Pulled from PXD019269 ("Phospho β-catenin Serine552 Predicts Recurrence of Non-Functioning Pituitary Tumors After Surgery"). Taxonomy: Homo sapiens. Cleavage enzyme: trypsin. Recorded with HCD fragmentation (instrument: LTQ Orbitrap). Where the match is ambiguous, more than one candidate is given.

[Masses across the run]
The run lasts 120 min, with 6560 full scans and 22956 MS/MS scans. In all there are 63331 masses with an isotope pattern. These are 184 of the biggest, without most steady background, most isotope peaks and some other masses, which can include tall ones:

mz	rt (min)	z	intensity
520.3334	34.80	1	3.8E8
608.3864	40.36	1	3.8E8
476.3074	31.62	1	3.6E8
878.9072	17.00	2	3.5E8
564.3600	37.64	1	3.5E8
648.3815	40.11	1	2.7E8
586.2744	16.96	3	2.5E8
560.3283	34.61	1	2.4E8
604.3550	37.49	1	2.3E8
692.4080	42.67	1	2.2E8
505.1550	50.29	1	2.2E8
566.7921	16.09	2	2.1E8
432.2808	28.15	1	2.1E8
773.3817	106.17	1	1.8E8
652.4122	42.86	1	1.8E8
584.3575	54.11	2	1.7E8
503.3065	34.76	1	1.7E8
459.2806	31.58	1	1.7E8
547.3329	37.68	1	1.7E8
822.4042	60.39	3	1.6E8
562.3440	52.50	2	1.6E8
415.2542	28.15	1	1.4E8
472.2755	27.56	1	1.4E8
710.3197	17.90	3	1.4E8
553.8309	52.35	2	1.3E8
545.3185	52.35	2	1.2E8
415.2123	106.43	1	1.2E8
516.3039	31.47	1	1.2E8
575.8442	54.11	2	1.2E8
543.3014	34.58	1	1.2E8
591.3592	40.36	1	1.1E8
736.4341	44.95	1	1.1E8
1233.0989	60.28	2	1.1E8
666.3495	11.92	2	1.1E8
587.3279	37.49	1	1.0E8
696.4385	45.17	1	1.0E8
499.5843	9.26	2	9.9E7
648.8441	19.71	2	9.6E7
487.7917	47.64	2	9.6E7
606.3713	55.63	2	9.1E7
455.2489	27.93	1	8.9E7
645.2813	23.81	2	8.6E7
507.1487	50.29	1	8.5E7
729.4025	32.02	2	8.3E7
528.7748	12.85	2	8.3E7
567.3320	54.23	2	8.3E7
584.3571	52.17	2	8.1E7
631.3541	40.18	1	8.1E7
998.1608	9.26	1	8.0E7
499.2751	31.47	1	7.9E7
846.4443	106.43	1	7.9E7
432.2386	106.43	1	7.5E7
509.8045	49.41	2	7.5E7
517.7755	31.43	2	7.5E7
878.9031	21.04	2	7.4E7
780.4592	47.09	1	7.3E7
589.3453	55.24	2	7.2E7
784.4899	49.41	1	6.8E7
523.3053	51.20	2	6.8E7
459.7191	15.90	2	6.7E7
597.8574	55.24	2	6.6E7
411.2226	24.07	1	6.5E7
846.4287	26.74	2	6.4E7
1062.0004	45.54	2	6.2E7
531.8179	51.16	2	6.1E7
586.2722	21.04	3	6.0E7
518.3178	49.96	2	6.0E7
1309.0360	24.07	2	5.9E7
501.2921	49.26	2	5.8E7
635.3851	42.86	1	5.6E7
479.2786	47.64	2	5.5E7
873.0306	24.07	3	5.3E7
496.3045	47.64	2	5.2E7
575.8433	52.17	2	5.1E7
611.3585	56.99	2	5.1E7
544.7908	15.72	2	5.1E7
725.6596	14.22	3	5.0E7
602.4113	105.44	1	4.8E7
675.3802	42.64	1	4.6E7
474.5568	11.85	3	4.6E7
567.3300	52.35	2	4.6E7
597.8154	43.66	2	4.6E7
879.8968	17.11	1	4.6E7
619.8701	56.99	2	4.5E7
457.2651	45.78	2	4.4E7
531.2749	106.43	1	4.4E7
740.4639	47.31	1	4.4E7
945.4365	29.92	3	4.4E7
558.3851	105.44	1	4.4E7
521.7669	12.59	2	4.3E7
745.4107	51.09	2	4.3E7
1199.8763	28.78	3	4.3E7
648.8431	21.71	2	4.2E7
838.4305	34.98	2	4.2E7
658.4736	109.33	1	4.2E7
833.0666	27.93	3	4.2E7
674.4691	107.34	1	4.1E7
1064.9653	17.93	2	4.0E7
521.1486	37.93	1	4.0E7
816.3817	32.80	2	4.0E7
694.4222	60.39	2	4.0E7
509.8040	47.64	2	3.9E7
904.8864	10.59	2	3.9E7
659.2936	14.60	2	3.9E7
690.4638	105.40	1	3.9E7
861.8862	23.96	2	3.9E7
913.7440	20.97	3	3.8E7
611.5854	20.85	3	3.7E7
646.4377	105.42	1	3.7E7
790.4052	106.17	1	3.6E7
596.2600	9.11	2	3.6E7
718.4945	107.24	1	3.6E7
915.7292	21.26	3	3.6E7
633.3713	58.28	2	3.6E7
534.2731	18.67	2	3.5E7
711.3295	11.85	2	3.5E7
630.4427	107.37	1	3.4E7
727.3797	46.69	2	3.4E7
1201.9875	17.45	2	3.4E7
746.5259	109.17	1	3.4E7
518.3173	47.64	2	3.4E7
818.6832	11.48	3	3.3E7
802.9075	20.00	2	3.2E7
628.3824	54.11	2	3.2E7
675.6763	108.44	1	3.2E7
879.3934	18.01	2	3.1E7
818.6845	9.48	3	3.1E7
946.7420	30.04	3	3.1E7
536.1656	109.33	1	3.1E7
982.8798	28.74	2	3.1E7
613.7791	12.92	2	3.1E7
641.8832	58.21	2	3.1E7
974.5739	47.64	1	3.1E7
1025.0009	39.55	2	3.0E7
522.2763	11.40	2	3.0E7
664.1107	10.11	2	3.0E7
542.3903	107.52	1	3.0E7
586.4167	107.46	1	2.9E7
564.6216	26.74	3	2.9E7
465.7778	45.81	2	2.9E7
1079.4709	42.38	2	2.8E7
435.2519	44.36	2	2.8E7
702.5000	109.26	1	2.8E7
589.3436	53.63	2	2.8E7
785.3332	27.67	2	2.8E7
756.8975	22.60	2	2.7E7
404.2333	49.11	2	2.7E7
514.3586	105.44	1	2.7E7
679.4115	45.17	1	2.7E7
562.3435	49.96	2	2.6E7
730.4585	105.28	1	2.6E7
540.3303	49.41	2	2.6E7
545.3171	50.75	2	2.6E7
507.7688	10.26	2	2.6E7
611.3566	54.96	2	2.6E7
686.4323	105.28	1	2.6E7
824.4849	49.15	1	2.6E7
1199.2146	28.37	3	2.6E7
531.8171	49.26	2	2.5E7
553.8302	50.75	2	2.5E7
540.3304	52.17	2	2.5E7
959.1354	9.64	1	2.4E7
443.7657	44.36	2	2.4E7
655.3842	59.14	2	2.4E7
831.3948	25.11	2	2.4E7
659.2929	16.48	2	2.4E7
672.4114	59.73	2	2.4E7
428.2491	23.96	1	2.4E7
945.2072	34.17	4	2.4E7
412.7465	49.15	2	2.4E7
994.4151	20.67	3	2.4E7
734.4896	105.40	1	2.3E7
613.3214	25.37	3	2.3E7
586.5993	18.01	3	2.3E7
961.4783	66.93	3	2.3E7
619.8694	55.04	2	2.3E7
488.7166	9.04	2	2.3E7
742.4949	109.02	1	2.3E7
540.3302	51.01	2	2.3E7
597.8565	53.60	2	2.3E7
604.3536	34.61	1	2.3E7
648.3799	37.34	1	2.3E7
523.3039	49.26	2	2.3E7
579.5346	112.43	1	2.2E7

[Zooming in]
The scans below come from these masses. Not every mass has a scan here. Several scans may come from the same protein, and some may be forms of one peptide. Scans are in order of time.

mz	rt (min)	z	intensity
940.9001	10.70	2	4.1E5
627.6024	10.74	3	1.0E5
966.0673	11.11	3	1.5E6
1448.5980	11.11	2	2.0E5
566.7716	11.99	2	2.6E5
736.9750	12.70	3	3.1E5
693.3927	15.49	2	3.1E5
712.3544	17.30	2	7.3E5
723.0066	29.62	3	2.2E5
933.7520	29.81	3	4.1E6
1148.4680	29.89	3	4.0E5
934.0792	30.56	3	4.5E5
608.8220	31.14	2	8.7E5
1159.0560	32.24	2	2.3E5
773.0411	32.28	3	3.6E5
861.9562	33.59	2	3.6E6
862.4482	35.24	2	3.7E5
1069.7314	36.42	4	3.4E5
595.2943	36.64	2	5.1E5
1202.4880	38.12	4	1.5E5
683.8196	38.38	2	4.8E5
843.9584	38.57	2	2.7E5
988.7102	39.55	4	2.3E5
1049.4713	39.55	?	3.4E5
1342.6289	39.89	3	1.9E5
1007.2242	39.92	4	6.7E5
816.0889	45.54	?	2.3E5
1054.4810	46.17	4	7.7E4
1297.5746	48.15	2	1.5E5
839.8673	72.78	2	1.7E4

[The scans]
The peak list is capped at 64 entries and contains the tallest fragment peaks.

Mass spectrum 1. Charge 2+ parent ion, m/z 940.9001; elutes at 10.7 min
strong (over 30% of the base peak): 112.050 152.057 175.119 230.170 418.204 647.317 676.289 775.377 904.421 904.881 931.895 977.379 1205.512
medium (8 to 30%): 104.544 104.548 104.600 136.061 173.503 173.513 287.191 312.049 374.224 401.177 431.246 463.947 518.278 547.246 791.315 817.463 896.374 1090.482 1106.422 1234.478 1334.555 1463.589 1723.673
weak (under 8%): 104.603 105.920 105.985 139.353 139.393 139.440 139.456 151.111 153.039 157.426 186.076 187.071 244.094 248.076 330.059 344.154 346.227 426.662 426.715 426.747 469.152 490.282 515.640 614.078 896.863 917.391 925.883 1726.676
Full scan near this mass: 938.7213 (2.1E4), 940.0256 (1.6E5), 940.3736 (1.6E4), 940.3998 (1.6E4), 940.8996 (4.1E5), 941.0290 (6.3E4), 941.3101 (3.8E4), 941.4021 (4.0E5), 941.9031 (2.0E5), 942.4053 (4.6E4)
Proposed peptides:
1) (+229.16)-GSGSEQEGEDEEGGER 99%
Assignments:
- 175.119: y1
- 418.204: y4
- 547.246: y5
- 676.289: y6
- 791.315: y7
- 977.379: y9
- 1106.422: y10
- 1234.478: y11
- 287.191: b1
- 374.224: b2
- 431.246: b3
- 518.278: b4
- 647.317: b5
- 775.377: b6
- 904.421: b7
- 1090.482: b9
- 1205.512: b10
- 1334.555: b11
- 1463.589: b12
- 344.154: y3-NH3
- 401.177: y4-NH3
- 346.227: a2
- 490.282: a4
- 931.895: precursor-H2O 2+
- 187.071: EG internal
- 244.094: EGG internal
- 230.170: cleaved tag

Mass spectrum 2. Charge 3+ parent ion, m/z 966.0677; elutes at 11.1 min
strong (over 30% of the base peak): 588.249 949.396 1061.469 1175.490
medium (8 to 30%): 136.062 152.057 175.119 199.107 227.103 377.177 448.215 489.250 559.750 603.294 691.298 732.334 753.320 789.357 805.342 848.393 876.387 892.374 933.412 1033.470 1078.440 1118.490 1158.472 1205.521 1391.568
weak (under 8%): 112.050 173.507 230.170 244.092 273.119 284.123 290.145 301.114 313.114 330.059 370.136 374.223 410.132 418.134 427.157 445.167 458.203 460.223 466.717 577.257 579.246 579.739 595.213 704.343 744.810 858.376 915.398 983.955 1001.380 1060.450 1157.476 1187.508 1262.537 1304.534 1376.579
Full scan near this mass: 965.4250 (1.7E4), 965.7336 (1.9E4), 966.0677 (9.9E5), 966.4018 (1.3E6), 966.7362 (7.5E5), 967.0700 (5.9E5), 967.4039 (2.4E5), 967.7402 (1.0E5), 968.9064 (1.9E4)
Proposed peptides:
1) (+229.16)-GSDNEGSGQGSGNESEPEGSNNEASDR 99%
Assignments:
- 175.119: y1
- 290.145: y2
- 377.177: y3
- 448.215: y4
- 577.257: y5
- 691.298: y6
- 805.342: y7
- 892.374: y8
- 949.396: y9
- 1078.440: y10
- 1175.490: y11
- 588.249: y11 2+
- 1304.534: y12
- 1391.568: y13
- 374.223: b2
- 489.250: b3
- 603.294: b4
- 732.334: b5
- 789.357: b6
- 876.387: b7
- 933.412: b8
- 1061.469: b9
- 1118.490: b10
- 1205.521: b11
- 1262.537: b12
- 1376.579: b13
- 273.119: y2-NH3
- 1157.476: y11-H2O
- 1158.472: y11-NH3
- 579.246: y11-H2O 2+
- 579.739: y11-NH3 2+
- 858.376: b7-H2O
- 915.398: b8-H2O
- 1187.508: b11-H2O
- 704.343: a5
- 848.393: a7
- 1033.470: a9
- 199.107: EP-CO internal
- 227.103: EP internal
- 244.092: NE internal
- 284.123: PEG internal
- 301.114: NEG internal
- 445.167: SNNE internal
- 230.170: cleaved tag

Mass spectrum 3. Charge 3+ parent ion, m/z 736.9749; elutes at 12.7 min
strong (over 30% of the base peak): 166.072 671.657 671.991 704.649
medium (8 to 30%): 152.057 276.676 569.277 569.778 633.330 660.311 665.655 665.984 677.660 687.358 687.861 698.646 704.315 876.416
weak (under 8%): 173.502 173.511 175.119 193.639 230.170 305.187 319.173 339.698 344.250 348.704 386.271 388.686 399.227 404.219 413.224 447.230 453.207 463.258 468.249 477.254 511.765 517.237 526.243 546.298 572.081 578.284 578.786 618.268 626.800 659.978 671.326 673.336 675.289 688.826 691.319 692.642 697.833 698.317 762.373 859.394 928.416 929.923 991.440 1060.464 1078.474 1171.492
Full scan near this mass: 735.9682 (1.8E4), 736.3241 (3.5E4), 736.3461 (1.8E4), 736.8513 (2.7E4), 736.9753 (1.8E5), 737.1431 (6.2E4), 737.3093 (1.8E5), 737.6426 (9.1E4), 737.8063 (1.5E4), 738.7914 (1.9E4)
Proposed peptides:
1) (+229.16)-RPS(+79.97)GSEQS(+79.97)DNESVQSGR 55%
2) (+229.16)-RPS(+79.97)GS(+79.97)EQSDNESVQSGR 40%
Too few site-determining ions to place the modification firmly.
Assignments, assuming the first:
- 175.119: y1
- 319.173: y3
- 447.230: y4
- 546.298: y5
- 633.330: y6
- 762.373: y7
- 876.416: y8
- 991.440: y9
- 386.271: b1
- 193.639: b1 2+
- 526.243: b7 2+
- 859.394: y8-NH3
- 1060.464: y10-H3PO4
- 276.676: b3-H3PO4 2+
- 305.187: b4-H3PO4 2+
- 348.704: b5-H3PO4 2+
- 388.686: b5-H2O 2+
- 413.224: b6-H3PO4 2+
- 453.207: b6-H2O 2+
- 477.254: b7-H3PO4 2+
- 517.237: b7-H2O 2+
- 618.268: b9-H3PO4 2+
- 675.289: b10-H3PO4 2+
- 704.315: precursor-H3PO4 3+
- 230.170: cleaved tag
- 704.649: precursor-H3PO4 3+ M+1

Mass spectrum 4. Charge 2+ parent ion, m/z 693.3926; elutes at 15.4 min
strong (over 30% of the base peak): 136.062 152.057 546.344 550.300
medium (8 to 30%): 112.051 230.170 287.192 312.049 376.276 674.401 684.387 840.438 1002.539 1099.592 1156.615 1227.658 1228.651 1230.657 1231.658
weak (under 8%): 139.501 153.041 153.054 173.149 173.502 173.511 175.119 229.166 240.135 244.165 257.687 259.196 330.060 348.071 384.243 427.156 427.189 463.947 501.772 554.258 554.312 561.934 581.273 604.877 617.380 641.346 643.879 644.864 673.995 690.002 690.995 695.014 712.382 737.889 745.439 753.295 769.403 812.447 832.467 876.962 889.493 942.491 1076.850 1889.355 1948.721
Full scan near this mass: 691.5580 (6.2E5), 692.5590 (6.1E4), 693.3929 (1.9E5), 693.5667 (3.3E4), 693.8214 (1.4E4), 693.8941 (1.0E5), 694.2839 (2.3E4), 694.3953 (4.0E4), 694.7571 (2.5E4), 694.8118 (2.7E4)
Proposed peptides:
1) (+229.16)-GPP(+15.99)GSAGAP(+15.99)GK(+229.16) 75%
Assignments:
- 376.276: y1
- 546.344: y3
- 617.380: y4
- 674.401: y5
- 745.439: y6
- 832.467: y7
- 889.493: y8
- 1002.539: y9
- 501.772: y9 2+
- 1099.592: y10
- 550.300: y10 2+
- 287.192: b1
- 384.243: b2
- 554.312: b4
- 641.346: b5
- 712.382: b6
- 769.403: b7
- 840.438: b8
- 259.196: a1
- 812.447: a8
- 684.387: precursor-H2O 2+
- 230.170: cleaved tag

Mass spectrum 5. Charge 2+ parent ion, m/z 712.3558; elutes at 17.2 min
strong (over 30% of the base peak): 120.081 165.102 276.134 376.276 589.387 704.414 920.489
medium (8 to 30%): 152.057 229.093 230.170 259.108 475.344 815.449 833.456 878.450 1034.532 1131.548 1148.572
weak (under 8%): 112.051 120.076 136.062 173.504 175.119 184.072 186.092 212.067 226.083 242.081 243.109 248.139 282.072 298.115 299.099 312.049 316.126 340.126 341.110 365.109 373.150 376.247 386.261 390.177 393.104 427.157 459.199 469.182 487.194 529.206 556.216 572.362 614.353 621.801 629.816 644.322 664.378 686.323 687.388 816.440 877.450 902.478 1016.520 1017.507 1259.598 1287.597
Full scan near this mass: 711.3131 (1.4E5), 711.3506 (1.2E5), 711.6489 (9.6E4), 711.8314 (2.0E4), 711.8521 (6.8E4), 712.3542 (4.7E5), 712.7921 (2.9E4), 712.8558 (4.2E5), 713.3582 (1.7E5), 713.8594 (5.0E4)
Proposed peptides:
1) FQNNSEDNVK(+229.16) 99%
Assignments:
- 376.276: y1
- 475.344: y2
- 589.387: y3
- 704.414: y4
- 833.456: y5
- 920.489: y6
- 1034.532: y7
- 1148.572: y8
- 276.134: b2
- 390.177: b3
- 572.362: y3-NH3
- 687.388: y4-NH3
- 815.449: y5-H2O
- 902.478: y6-H2O
- 1016.520: y7-H2O
- 1017.507: y7-NH3
- 1131.548: y8-NH3
- 1259.598: y9-NH3
- 629.816: y9-H2O 2+
- 259.108: b2-NH3
- 373.150: b3-NH3
- 487.194: b4-NH3
- 248.139: a2
- 229.093: NN internal
- 243.109: QN internal
- 298.115: NNS-H2O internal
- 316.126: NNS internal
- 120.081: imm. F
- 230.170: cleaved tag

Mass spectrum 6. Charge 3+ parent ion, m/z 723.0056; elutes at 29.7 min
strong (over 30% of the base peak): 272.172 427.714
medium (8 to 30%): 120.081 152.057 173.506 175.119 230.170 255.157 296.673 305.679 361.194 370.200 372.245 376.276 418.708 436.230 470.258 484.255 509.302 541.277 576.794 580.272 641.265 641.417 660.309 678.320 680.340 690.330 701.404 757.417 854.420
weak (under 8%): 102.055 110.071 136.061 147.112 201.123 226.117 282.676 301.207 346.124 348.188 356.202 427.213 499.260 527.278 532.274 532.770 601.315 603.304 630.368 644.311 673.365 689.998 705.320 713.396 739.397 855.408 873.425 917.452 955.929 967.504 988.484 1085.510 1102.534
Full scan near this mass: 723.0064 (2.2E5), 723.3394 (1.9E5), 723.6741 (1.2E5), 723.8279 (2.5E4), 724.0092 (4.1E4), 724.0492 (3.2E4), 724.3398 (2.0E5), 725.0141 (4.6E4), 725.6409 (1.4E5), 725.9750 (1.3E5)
Proposed peptides:
1) (+229.16)-AAHTEDINAC(+57.02)TLTTS(+79.97)PR 90%
Assignments:
- 175.119: y1
- 272.172: y2
- 641.265: y5
- 301.207: b1
- 372.245: b2
- 509.302: b3
- 255.157: b3 2+
- 305.679: b4 2+
- 739.397: b5
- 370.200: b5 2+
- 854.420: b6
- 427.714: b6 2+
- 967.504: b7
- 484.255: b7 2+
- 541.277: b8 2+
- 576.794: b9 2+
- 757.417: y7-H3PO4
- 917.452: y8-H3PO4
- 988.484: y9-H3PO4
- 1102.534: y10-H3PO4
- 296.673: b4-H2O 2+
- 361.194: b5-H2O 2+
- 418.708: b6-H2O 2+
- 532.274: b8-H2O 2+
- 346.124: TED internal
- 102.055: imm. E
- 110.071: imm. H
- 230.170: cleaved tag

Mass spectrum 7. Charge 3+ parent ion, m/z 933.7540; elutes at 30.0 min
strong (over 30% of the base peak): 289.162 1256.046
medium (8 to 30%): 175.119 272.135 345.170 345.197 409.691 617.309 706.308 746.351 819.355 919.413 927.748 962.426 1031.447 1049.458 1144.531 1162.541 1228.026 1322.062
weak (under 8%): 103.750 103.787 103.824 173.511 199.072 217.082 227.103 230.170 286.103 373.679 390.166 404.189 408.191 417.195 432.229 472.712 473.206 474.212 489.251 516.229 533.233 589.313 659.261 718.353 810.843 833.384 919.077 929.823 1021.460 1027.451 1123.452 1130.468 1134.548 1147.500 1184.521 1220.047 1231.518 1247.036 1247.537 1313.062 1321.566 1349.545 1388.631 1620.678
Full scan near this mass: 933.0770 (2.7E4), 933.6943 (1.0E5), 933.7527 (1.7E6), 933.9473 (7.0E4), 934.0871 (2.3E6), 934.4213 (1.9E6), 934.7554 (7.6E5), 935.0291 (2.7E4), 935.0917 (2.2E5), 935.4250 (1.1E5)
Proposed peptides:
1) (+229.16)-DSGQESESIPEYTAEEEREDNR 99%
Assignments:
- 175.119: y1
- 289.162: y2
- 404.189: y3
- 533.233: y4
- 345.170: y5 2+
- 409.691: y6 2+
- 474.212: y7 2+
- 1147.500: y9
- 706.308: y11 2+
- 819.355: y13 2+
- 919.413: y15 2+
- 1027.451: y17 2+
- 1184.521: y20 2+
- 1228.026: y21 2+
- 345.197: b1
- 432.229: b2
- 489.251: b3
- 617.309: b4
- 746.351: b5
- 833.384: b6
- 962.426: b7
- 1049.458: b8
- 1162.541: b9
- 1388.631: b11
- 1256.046: b20 2+
- 1313.062: b21 2+
- 272.135: y2-NH3
- 1130.468: y9-NH3
- 1231.518: y10-NH3
- 1620.678: y13-NH3
- 810.843: y13-NH3 2+
- 1031.447: b8-H2O
- 1144.531: b9-H2O
- 1247.036: b20-H2O 2+
- 1247.537: b20-NH3 2+
- 589.313: a4
- 718.353: a5
- 1021.460: a8
- 1134.548: a9
- 927.748: precursor-H2O 3+
- 199.072: ES-H2O internal
- 217.082: ES internal
- 227.103: PE internal
- 390.166: PEY internal
- 417.195: SESI internal
- 230.170: cleaved tag

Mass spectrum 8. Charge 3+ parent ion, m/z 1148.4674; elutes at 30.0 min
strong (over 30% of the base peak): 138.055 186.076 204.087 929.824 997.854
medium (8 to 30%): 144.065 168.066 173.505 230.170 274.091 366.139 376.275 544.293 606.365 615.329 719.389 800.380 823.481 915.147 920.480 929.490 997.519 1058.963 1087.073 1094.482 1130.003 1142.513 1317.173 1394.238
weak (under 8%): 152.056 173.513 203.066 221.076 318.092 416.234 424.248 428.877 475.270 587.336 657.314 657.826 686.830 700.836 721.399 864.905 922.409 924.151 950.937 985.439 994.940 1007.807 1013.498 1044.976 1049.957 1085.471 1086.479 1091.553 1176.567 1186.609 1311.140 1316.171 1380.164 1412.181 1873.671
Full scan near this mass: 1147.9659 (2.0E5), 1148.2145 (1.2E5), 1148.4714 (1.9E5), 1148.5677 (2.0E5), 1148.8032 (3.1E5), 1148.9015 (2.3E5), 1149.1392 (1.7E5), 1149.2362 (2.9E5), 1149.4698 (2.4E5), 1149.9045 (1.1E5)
Proposed peptides:
1) (+229.16)-SASPFPSGSEHSAQEDGSEAAASDSSEADSDSD 90%
Assignments:
- 221.076: y2
- 475.270: b3
- 719.389: b5
- 1176.567: b10
- 657.314: b11 2+
- 700.836: b12 2+
- 800.380: b14 2+
- 864.905: b15 2+
- 922.409: b16 2+
- 950.937: b17 2+
- 1058.963: b19 2+
- 1094.482: b20 2+
- 1130.003: b21 2+
- 203.066: y2-H2O
- 318.092: y3-H2O
- 985.439: b18-H2O 2+
- 1049.957: b19-H2O 2+
- 1085.471: b20-H2O 2+
- 230.170: cleaved tag

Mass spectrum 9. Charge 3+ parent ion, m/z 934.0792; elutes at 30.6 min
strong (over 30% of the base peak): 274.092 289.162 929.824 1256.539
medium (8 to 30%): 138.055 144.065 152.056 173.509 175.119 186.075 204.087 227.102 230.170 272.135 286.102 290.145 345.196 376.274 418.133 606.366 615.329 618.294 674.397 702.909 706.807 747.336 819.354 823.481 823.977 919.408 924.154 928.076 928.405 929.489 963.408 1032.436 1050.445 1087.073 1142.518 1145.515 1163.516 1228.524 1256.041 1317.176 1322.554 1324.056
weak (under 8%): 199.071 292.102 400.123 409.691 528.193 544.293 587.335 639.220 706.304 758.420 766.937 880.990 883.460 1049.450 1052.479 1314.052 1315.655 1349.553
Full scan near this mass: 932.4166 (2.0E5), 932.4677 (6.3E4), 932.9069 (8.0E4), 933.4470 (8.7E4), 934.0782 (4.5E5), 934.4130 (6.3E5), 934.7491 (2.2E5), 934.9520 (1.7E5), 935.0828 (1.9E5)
Relative to scan 7, this peptide measures about 0.98 Da heavier. Shared peaks include that scan's b1, y1, y2, y6 2+, y11 2+, y13 2+ and y15 2+. Moved by the same mass: scan 7's b4 to 618.294, b5 to 747.336, b7 to 963.408, b8 to 1050.445, b9 to 1163.516.
Proposed peptides:
1) (+229.16)-DSGQ(+0.98)ESESIPEYTAEEEREDNR 85%
Assignments:
- 175.119: y1
- 289.162: y2
- 409.691: y6 2+
- 706.304: y11 2+
- 819.354: y13 2+
- 919.408: y15 2+
- 1228.524: y21 2+
- 345.196: b1
- 618.294: b4
- 747.336: b5
- 963.408: b7
- 1050.445: b8
- 1163.516: b9
- 1256.539: b20 2+
- 272.135: y2-NH3
- 1032.436: b8-H2O
- 1145.515: b9-H2O
- 928.076: precursor-H2O 3+
- 928.405: precursor-NH3 3+
- 227.102: PE internal
- 230.170: cleaved tag

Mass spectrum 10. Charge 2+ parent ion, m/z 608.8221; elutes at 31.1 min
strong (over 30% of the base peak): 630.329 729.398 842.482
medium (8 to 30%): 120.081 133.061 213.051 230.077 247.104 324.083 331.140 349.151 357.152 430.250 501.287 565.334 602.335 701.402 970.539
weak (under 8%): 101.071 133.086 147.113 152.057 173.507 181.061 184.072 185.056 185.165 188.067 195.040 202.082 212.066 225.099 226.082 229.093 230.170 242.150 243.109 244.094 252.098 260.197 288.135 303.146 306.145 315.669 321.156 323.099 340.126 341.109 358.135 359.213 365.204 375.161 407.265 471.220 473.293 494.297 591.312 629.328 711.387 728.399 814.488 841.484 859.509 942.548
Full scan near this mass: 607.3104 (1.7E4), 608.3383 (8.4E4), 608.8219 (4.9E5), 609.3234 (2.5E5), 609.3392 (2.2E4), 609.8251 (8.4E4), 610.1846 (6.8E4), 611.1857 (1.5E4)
Proposed peptides:
1) (+229.16)-EAAEVLQNN 99%
Assignments:
- 133.061: y1
- 247.104: y2
- 375.161: y3
- 359.213: b1
- 430.250: b2
- 501.287: b3
- 630.329: b4
- 729.398: b5
- 842.482: b6
- 970.539: b7
- 229.093: y2-H2O
- 230.077: y2-NH3
- 357.152: y3-H2O
- 358.135: y3-NH3
- 471.220: y4-NH3
- 711.387: b5-H2O
- 473.293: a3
- 602.335: a4
- 701.402: a5
- 814.488: a6
- 942.548: a7
- 242.150: LQ internal
- 243.109: QN internal
- 101.071: imm. Q
- 230.170: cleaved tag

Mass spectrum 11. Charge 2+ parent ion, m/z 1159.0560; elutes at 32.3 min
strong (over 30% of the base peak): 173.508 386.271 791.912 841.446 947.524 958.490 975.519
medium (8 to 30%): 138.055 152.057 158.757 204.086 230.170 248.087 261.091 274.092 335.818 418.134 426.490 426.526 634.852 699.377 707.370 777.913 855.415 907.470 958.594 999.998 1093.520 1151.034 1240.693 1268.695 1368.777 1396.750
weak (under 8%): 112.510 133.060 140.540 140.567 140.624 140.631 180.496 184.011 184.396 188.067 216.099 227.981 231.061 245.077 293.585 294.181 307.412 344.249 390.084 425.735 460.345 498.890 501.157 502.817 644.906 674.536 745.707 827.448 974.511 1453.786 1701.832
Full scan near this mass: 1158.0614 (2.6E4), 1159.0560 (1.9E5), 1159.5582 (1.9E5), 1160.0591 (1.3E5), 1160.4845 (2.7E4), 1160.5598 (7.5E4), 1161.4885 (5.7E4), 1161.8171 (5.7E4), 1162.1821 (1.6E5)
Proposed peptides:
1) (+229.16)-RPQYSNPPVQGEVMEGADN 99%
Assignments:
- 133.060: y1
- 248.087: y2
- 386.271: b1
- 975.519: b6
- 1268.695: b9
- 634.852: b9 2+
- 1396.750: b10
- 1453.786: b11
- 791.912: b12 2+
- 841.446: b13 2+
- 999.998: b16 2+
- 231.061: y2-NH3
- 958.490: b6-NH3
- 947.524: a6
- 1240.693: a9
- 261.091: ME internal
- 294.181: PPV internal
- 230.170: cleaved tag

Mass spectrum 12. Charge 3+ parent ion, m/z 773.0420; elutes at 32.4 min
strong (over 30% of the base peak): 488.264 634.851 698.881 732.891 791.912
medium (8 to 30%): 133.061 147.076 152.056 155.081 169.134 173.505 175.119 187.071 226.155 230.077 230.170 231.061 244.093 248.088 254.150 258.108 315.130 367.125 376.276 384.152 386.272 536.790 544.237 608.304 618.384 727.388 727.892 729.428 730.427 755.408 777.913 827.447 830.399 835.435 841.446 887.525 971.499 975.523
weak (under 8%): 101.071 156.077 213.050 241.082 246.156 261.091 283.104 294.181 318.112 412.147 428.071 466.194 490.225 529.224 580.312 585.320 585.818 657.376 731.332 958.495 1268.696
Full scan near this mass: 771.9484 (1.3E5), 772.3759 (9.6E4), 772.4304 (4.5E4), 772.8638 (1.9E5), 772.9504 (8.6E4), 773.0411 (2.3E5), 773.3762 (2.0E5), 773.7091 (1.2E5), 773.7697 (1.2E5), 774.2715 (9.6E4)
The same neutral mass as scan 11, at another charge and at about the same time. Recurring here: that scan's b1, b6, b9, b9 2+, b12 2+, b13 2+, y1 and y2.
Proposed peptides:
1) (+229.16)-RPQYSNPPVQGEVMEGADN 99%
Assignments:
- 133.061: y1
- 248.088: y2
- 386.272: b1
- 975.523: b6
- 488.264: b6 2+
- 536.790: b7 2+
- 585.320: b8 2+
- 1268.696: b9
- 634.851: b9 2+
- 698.881: b10 2+
- 727.388: b11 2+
- 791.912: b12 2+
- 841.446: b13 2+
- 230.077: y2-H2O
- 231.061: y2-NH3
- 958.495: b6-NH3
- 187.071: GE internal
- 244.093: GAD internal
- 258.108: EGA internal
- 261.091: ME internal
- 294.181: PPV internal
- 315.130: QGE internal
- 318.112: MEG internal
- 608.304: PPVQGE internal
- 101.071: imm. Q
- 230.170: cleaved tag
- 727.892: b11 2+ M+1

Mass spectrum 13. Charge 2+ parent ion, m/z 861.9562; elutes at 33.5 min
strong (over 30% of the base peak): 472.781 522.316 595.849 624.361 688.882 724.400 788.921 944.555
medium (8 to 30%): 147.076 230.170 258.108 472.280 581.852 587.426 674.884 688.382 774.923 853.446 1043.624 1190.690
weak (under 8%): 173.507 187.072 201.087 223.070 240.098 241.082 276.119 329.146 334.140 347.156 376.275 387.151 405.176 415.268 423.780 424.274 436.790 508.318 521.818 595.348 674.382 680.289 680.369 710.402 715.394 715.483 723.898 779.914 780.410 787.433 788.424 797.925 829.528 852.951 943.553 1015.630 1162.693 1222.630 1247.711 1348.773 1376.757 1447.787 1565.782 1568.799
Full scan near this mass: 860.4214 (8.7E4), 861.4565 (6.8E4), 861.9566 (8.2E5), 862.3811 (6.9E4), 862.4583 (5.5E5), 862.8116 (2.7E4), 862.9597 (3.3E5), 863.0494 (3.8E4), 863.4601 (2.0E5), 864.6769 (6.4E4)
Proposed peptides:
1) (+229.16)-K(+229.16)QNDVFGEAEQ 99%
Assignments:
- 147.076: y1
- 276.119: y2
- 347.156: y3
- 680.289: y6
- 587.426: b1
- 715.483: b2
- 829.528: b3
- 944.555: b4
- 1043.624: b5
- 522.316: b5 2+
- 1190.690: b6
- 595.849: b6 2+
- 1247.711: b7
- 624.361: b7 2+
- 1376.757: b8
- 688.882: b8 2+
- 1447.787: b9
- 724.400: b9 2+
- 788.921: b10 2+
- 258.108: y2-H2O
- 329.146: y3-H2O
- 680.369: b8-NH3 2+
- 715.394: b9-H2O 2+
- 779.914: b10-H2O 2+
- 780.410: b10-NH3 2+
- 1015.630: a5
- 1162.693: a6
- 852.951: precursor-H2O 2+
- 853.446: precursor-NH3 2+
- 187.072: GE internal
- 201.087: EA internal
- 334.140: FGE internal
- 387.151: GEAE internal
- 405.176: FGEA internal
- 230.170: cleaved tag

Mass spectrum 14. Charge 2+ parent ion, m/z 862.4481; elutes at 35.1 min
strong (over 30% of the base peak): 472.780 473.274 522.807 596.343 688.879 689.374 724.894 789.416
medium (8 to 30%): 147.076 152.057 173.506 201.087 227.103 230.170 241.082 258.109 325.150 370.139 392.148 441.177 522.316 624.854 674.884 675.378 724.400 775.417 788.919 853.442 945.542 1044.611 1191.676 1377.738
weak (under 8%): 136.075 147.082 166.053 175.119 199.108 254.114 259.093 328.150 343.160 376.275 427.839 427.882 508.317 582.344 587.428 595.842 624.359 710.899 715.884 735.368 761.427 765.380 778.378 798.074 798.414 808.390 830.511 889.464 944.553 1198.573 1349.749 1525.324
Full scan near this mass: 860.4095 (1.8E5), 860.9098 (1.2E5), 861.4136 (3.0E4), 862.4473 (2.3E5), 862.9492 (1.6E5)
Against scan 13, this peptide measures about 0.98 Da heavier. Recurring here: scan 13's b1 and y1. Shifted by that mass, divided by the ion's charge: that scan's b3 to 830.511, b4 to 945.542, b5 to 1044.611, b5 2+ to 522.807, b6 to 1191.676.
Proposed peptides:
1) (+229.16)-K(+229.16)QN(+0.98)DVFGEAEQ 65%
2) (+229.16)-K(+229.16)Q(+0.98)NDVFGEAEQ 35%
Too few site-determining ions to place the modification firmly.
Assignments, assuming the first:
- 147.076: y1
- 587.428: b1
- 830.511: b3
- 945.542: b4
- 1044.611: b5
- 522.807: b5 2+
- 1191.676: b6
- 596.343: b6 2+
- 624.854: b7 2+
- 1377.738: b8
- 689.374: b8 2+
- 724.894: b9 2+
- 789.416: b10 2+
- 258.109: y2-H2O
- 259.093: y2-NH3
- 715.884: b9-H2O 2+
- 1349.749: a8
- 853.442: precursor-H2O 2+
- 201.087: EA internal
- 230.170: cleaved tag

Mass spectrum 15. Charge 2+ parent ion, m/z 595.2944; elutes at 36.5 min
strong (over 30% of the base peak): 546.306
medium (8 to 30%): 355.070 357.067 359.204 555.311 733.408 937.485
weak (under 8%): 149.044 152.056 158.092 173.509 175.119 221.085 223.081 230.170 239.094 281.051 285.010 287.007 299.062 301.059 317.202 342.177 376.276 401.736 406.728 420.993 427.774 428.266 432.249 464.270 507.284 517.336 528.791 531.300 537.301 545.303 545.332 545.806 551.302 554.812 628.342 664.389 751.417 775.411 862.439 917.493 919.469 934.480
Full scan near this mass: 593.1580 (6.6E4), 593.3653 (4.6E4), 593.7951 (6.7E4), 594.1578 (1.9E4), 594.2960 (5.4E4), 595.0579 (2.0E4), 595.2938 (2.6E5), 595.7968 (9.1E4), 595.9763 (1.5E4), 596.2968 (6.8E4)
Proposed peptides:
1) (+229.16)-SFSIS(+79.97)PSR 98%
Assignments:
- 175.119: y1
- 359.204: y3
- 317.202: b1
- 464.270: b2
- 551.302: b3
- 664.389: b4
- 158.092: y1-NH3
- 342.177: y3-NH3
- 628.342: y6-H3PO4
- 775.411: y7-H3PO4
- 733.408: b5-H3PO4
- 917.493: b7-H3PO4
- 546.306: precursor-H3PO4 2+
- 230.170: cleaved tag

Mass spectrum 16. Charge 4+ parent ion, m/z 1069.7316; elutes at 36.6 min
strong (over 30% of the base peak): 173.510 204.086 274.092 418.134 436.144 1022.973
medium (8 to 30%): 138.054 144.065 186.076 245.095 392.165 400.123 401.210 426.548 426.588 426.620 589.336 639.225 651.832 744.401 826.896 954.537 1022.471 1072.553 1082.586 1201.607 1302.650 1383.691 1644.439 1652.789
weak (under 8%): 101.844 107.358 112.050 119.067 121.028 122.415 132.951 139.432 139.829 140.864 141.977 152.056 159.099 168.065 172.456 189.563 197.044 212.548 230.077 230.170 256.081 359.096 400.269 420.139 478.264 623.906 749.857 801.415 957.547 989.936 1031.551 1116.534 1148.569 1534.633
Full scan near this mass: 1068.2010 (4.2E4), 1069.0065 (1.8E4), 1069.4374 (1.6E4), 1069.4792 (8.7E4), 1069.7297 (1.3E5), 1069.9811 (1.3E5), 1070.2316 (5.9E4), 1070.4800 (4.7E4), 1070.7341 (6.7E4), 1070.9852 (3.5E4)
Proposed peptides: unidentified

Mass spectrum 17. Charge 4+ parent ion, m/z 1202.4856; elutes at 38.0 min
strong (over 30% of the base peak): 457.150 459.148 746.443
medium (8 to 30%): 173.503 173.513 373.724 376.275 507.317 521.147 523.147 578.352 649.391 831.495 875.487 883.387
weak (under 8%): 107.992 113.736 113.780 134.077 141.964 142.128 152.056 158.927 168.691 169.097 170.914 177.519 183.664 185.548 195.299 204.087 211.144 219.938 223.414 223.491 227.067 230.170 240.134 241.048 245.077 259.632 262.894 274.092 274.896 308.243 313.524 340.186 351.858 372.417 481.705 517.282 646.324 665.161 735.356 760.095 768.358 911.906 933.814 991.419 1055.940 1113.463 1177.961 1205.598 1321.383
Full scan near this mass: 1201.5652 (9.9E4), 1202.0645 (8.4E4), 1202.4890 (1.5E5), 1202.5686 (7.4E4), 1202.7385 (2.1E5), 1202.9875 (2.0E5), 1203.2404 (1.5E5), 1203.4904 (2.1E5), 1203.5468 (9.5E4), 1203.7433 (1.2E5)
Proposed peptides:
1) (+229.16)-K(+229.16)EDSDEEEDDDSEEDEEDDEDEDEDEDEIEPAAMK(+229.16) 90%
Assignments:
- 376.275: y1
- 507.317: y2
- 578.352: y3
- 649.391: y4
- 746.443: y5
- 373.724: y5 2+
- 875.487: y6
- 831.495: b3
- 517.282: b5 2+
- 646.324: b7 2+
- 768.358: b9 2+
- 883.387: b11 2+
- 991.419: b13 2+
- 1055.940: b14 2+
- 1113.463: b15 2+
- 169.097: PA internal
- 227.067: ED-H2O internal
- 240.134: PAA internal
- 245.077: ED internal
- 340.186: IEP internal
- 230.170: cleaved tag

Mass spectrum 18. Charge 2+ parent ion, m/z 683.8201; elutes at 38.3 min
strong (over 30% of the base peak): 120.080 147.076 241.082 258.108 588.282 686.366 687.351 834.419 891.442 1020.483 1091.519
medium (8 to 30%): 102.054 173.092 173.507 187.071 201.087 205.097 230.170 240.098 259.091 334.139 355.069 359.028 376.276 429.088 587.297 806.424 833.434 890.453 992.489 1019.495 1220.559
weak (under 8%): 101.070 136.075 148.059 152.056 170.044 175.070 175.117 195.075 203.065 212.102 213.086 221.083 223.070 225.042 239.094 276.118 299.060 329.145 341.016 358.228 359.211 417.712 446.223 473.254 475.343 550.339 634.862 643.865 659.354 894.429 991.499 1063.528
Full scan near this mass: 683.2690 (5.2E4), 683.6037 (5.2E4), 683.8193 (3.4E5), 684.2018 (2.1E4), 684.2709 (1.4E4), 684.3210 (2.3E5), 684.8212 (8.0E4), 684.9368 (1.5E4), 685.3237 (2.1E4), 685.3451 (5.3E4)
Compared with scan 13, the neutral mass is about 356.27 Da lighter. Recurring here: that scan's y1 and y2. Moved by the same mass: scan 13's b3 to 473.254 (b2 here), b4 to 588.282 (b3 here), b5 to 687.351 (b4 here), b6 to 834.419 (b5 here), b7 to 891.442 (b6 here).
Proposed peptides:
1) (+229.16)-QN(+0.98)DVFGEAEQ 70%
2) (+229.16)-Q(+0.98)NDVFGEAEQ 30%
Too few site-determining ions to place the modification firmly.
Assignments, assuming the first:
- 147.076: y1
- 276.118: y2
- 358.228: b1
- 473.254: b2
- 588.282: b3
- 687.351: b4
- 834.419: b5
- 891.442: b6
- 1020.483: b7
- 1091.519: b8
- 1220.559: b9
- 258.108: y2-H2O
- 259.091: y2-NH3
- 329.145: y3-H2O
- 659.354: a4
- 806.424: a5
- 992.489: a7
- 1063.528: a8
- 173.092: EA-CO internal
- 187.071: GE internal
- 201.087: EA internal
- 205.097: FG internal
- 334.139: FGE internal
- 101.070: imm. Q
- 102.054: imm. E
- 120.080: imm. F
- 230.170: cleaved tag

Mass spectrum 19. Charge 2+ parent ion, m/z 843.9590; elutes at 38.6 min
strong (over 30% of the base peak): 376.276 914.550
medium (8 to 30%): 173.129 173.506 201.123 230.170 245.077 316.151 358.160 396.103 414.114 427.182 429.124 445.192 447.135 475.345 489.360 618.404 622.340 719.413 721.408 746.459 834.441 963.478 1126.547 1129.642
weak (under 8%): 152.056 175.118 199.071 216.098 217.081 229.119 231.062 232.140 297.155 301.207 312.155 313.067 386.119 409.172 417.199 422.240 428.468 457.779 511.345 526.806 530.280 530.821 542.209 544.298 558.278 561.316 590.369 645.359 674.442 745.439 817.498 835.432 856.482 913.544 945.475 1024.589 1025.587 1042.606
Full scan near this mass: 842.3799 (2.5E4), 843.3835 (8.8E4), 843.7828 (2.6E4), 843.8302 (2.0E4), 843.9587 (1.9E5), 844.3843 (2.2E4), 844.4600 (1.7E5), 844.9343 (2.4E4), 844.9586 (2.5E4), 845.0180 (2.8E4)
Proposed peptides:
1) SLDEISQPAQELK(+229.16) 99%
Assignments:
- 376.276: y1
- 489.360: y2
- 618.404: y3
- 746.459: y4
- 817.498: y5
- 914.550: y6
- 457.779: y6 2+
- 1042.606: y7
- 1129.642: y8
- 201.123: b2
- 316.151: b3
- 445.192: b4
- 558.278: b5
- 1024.589: y7-H2O
- 1025.587: y7-NH3
- 427.182: b4-H2O
- 173.129: a2
- 417.199: a4
- 530.280: a5
- 216.098: SQ internal
- 217.081: DE-CO internal
- 229.119: LD internal
- 245.077: DE internal
- 297.155: QPA internal
- 358.160: LDE internal
- 230.170: cleaved tag

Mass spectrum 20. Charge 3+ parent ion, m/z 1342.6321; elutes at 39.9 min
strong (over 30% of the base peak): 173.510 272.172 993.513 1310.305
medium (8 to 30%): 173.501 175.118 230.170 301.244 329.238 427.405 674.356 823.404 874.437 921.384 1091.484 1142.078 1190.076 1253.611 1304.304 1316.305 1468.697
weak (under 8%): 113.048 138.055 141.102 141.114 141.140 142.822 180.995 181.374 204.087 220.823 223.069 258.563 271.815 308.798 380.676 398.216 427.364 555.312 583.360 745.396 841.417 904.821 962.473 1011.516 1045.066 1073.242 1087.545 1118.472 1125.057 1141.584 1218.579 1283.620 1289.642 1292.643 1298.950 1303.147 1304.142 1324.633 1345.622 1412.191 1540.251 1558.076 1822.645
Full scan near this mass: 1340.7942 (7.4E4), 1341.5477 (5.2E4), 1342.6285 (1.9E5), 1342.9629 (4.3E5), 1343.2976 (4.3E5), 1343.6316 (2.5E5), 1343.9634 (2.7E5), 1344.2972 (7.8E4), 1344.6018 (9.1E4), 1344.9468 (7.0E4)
Proposed peptides:
1) (+229.16)-VSEEAESQQQWDTSK(+229.16)GEQVSQNGLPAEQGS(+79.97)PR at M+1 90%
Assignments:
- 175.118: y1
- 272.172: y2
- 921.384: y8
- 1091.484: y10
- 1190.076: y20 2+
- 1468.697: y24 2+
- 329.238: b1
- 674.356: b4
- 745.396: b5
- 874.437: b6
- 1125.057: b16 2+
- 1253.611: b18 2+
- 1303.147: b19 2+
- 398.216: y4-H3PO4
- 823.404: y8-H3PO4
- 993.513: y10-H3PO4
- 1087.545: b15-H2O 2+
- 301.244: a1
- 230.170: cleaved tag

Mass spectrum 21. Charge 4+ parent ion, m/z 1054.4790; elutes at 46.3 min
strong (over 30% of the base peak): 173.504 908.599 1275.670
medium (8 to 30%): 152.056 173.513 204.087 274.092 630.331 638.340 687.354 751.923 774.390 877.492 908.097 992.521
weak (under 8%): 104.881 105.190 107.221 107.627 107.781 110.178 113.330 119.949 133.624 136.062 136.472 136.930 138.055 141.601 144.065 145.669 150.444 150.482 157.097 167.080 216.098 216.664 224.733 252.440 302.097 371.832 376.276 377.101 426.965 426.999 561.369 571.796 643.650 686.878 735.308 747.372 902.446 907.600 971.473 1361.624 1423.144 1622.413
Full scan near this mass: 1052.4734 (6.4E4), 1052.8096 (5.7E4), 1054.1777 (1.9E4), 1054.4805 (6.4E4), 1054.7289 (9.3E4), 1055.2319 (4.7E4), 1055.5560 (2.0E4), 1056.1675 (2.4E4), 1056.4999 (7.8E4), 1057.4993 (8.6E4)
Proposed peptides:
1) (+229.16)-GDVEGSQSQDEGEGSGESERGSGSQ(+0.98)SSVPSVDQFTGVGIR 35%
2) (+229.16)-GDVEGSQSQ(+0.98)DEGEGSGESERGSGSQSSVPSVDQFTGVGIR 15%
3) (+229.16)-GDVEGSQSQDEGEGSGESERGSGSQSSVPSVDQFTGVGIR at M+1 5%
The 1 Da shift has two readings: isotope or deamidation.
Assignments, assuming the first:
- 877.492: y8
- 992.521: y9
- 1275.670: y12
- 638.340: y12 2+
- 630.331: b4
- 687.354: b5
- 774.390: b6
- 902.446: b7
- 971.473: b8-H2O
- 302.097: DEG internal

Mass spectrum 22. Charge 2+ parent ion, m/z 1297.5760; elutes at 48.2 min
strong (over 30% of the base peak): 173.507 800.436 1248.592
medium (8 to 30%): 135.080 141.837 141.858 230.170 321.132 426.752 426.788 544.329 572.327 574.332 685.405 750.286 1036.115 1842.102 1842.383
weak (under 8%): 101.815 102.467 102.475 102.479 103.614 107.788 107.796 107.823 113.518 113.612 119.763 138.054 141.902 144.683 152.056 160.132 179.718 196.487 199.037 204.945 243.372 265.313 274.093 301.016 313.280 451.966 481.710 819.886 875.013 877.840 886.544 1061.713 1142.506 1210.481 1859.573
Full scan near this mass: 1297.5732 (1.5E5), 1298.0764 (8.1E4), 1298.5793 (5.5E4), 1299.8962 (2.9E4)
Proposed peptides:
1) (+229.16)-DNLLDTY(+79.97)SADQGDSSEGGTLAR 25%
2) (+229.16)-DNLLDTYS(+79.97)ADQGDSSEGGTLAR 15%
3) (+229.16)-DNLLDT(+79.97)YSADQGDSSEGGTLAR 10%
4) (+229.16)-DNLLDTYSADQGDS(+79.97)SEGGTLAR 5%
Too few site-determining ions to place the modification firmly.
Assignments, assuming the first:
- 574.332: y6
- 572.327: b3
- 685.405: b4
- 800.436: b5
- 544.329: a3
- 1248.592: precursor-H3PO4 2+
- 230.170: cleaved tag

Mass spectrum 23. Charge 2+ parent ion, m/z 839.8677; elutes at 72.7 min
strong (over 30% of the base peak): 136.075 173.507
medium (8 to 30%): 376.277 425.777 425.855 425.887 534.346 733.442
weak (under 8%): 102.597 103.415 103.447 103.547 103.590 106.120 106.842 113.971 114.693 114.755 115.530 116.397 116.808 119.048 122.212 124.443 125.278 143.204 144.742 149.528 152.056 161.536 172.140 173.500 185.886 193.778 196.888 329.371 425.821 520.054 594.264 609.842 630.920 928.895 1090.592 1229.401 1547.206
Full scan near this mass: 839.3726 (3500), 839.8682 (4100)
Proposed peptides: none found

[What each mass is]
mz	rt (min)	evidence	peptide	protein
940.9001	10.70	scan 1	(+229.16)-GSGSEQEGEDEEGGER	CTR9
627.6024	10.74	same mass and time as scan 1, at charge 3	(+229.16)-GSGSEQEGEDEEGGER	CTR9
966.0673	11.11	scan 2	(+229.16)-GSDNEGSGQGSGNESEPEGSNNEASDR	CTR9
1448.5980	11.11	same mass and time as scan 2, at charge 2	(+229.16)-GSDNEGSGQGSGNESEPEGSNNEASDR	CTR9
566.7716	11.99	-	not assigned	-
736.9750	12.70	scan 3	(+229.16)-RPS(+79.97)GSEQS(+79.97)DNESVQSGR (site uncertain)	CTR9
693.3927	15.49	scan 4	(+229.16)-GPP(+15.99)GSAGAP(+15.99)GK(+229.16) (uncertain)	COL1A1, if the peptide is right
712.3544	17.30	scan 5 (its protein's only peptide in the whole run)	FQNNSEDNVK(+229.16)	GCC2 (rests on one peptide)
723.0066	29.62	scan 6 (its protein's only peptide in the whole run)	(+229.16)-AAHTEDINAC(+57.02)TLTTS(+79.97)PR	RAF1 (rests on one peptide)
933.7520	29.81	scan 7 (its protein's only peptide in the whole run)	(+229.16)-DSGQESESIPEYTAEEEREDNR	PRUNE2 (rests on one peptide)
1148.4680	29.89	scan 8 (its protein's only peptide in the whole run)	(+229.16)-SASPFPSGSEHSAQEDGSEAAASDSSEADSDSD	PAF1 (rests on one peptide)
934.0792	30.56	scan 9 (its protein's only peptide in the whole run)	(+229.16)-DSGQ(+0.98)ESESIPEYTAEEEREDNR	PRUNE2 (rests on one peptide)
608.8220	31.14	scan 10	(+229.16)-EAAEVLQNN	UBE2M
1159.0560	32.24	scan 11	(+229.16)-RPQYSNPPVQGEVMEGADN	YBX1
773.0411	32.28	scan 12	(+229.16)-RPQYSNPPVQGEVMEGADN	YBX1
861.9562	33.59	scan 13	(+229.16)-K(+229.16)QNDVFGEAEQ	GDI1
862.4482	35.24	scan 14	(+229.16)-K(+229.16)QN(+0.98)DVFGEAEQ (site uncertain)	GDI1
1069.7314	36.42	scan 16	not assigned	-
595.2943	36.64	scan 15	(+229.16)-SFSIS(+79.97)PSR	SON
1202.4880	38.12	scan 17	(+229.16)-K(+229.16)EDSDEEEDDDSEEDEEDDEDEDEDEDEIEPAAMK(+229.16)	NCL
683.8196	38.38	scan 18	(+229.16)-QN(+0.98)DVFGEAEQ (site uncertain)	GDI1
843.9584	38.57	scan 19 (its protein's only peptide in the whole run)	SLDEISQPAQELK(+229.16)	COL6A3 (rests on one peptide)
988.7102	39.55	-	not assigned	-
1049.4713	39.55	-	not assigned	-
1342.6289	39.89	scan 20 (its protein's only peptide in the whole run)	(+229.16)-VSEEAESQQQWDTSK(+229.16)GEQVSQNGLPAEQGS(+79.97)PR at M+1	SPTBN1 (rests on one peptide)
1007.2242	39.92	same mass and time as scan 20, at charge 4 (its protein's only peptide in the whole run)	(+229.16)-VSEEAESQQQWDTSK(+229.16)GEQVSQNGLPAEQGS(+79.97)PR at M+1	SPTBN1 (rests on one peptide)
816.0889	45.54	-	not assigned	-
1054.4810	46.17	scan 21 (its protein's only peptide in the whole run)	(+229.16)-GDVEGSQSQDEGEGSGESERGSGSQ(+0.98)SSVPSVDQFTGVGIR (only a guess)	SMC3, if the peptide is right (rests on one peptide)
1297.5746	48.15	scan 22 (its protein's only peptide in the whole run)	(+229.16)-DNLLDTY(+79.97)SADQGDSSEGGTLAR (only a guess)	QSOX2, if the peptide is right (rests on one peptide)
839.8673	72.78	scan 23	not assigned	-

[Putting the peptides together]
- Scans 1, 2 and 3: 3 peptides of RNA polymerase-associated protein CTR9 homolog (CTR9, Q6PD62). These scans cover residues 940-955, 1095-1111 and 1137-1163 of its 1173 residues.
- Scans 13, 14 and 18: 2 peptides of Rab GDP dissociation inhibitor alpha (GDI1, P31150). These scans cover residues 437-447 of its 447 residues.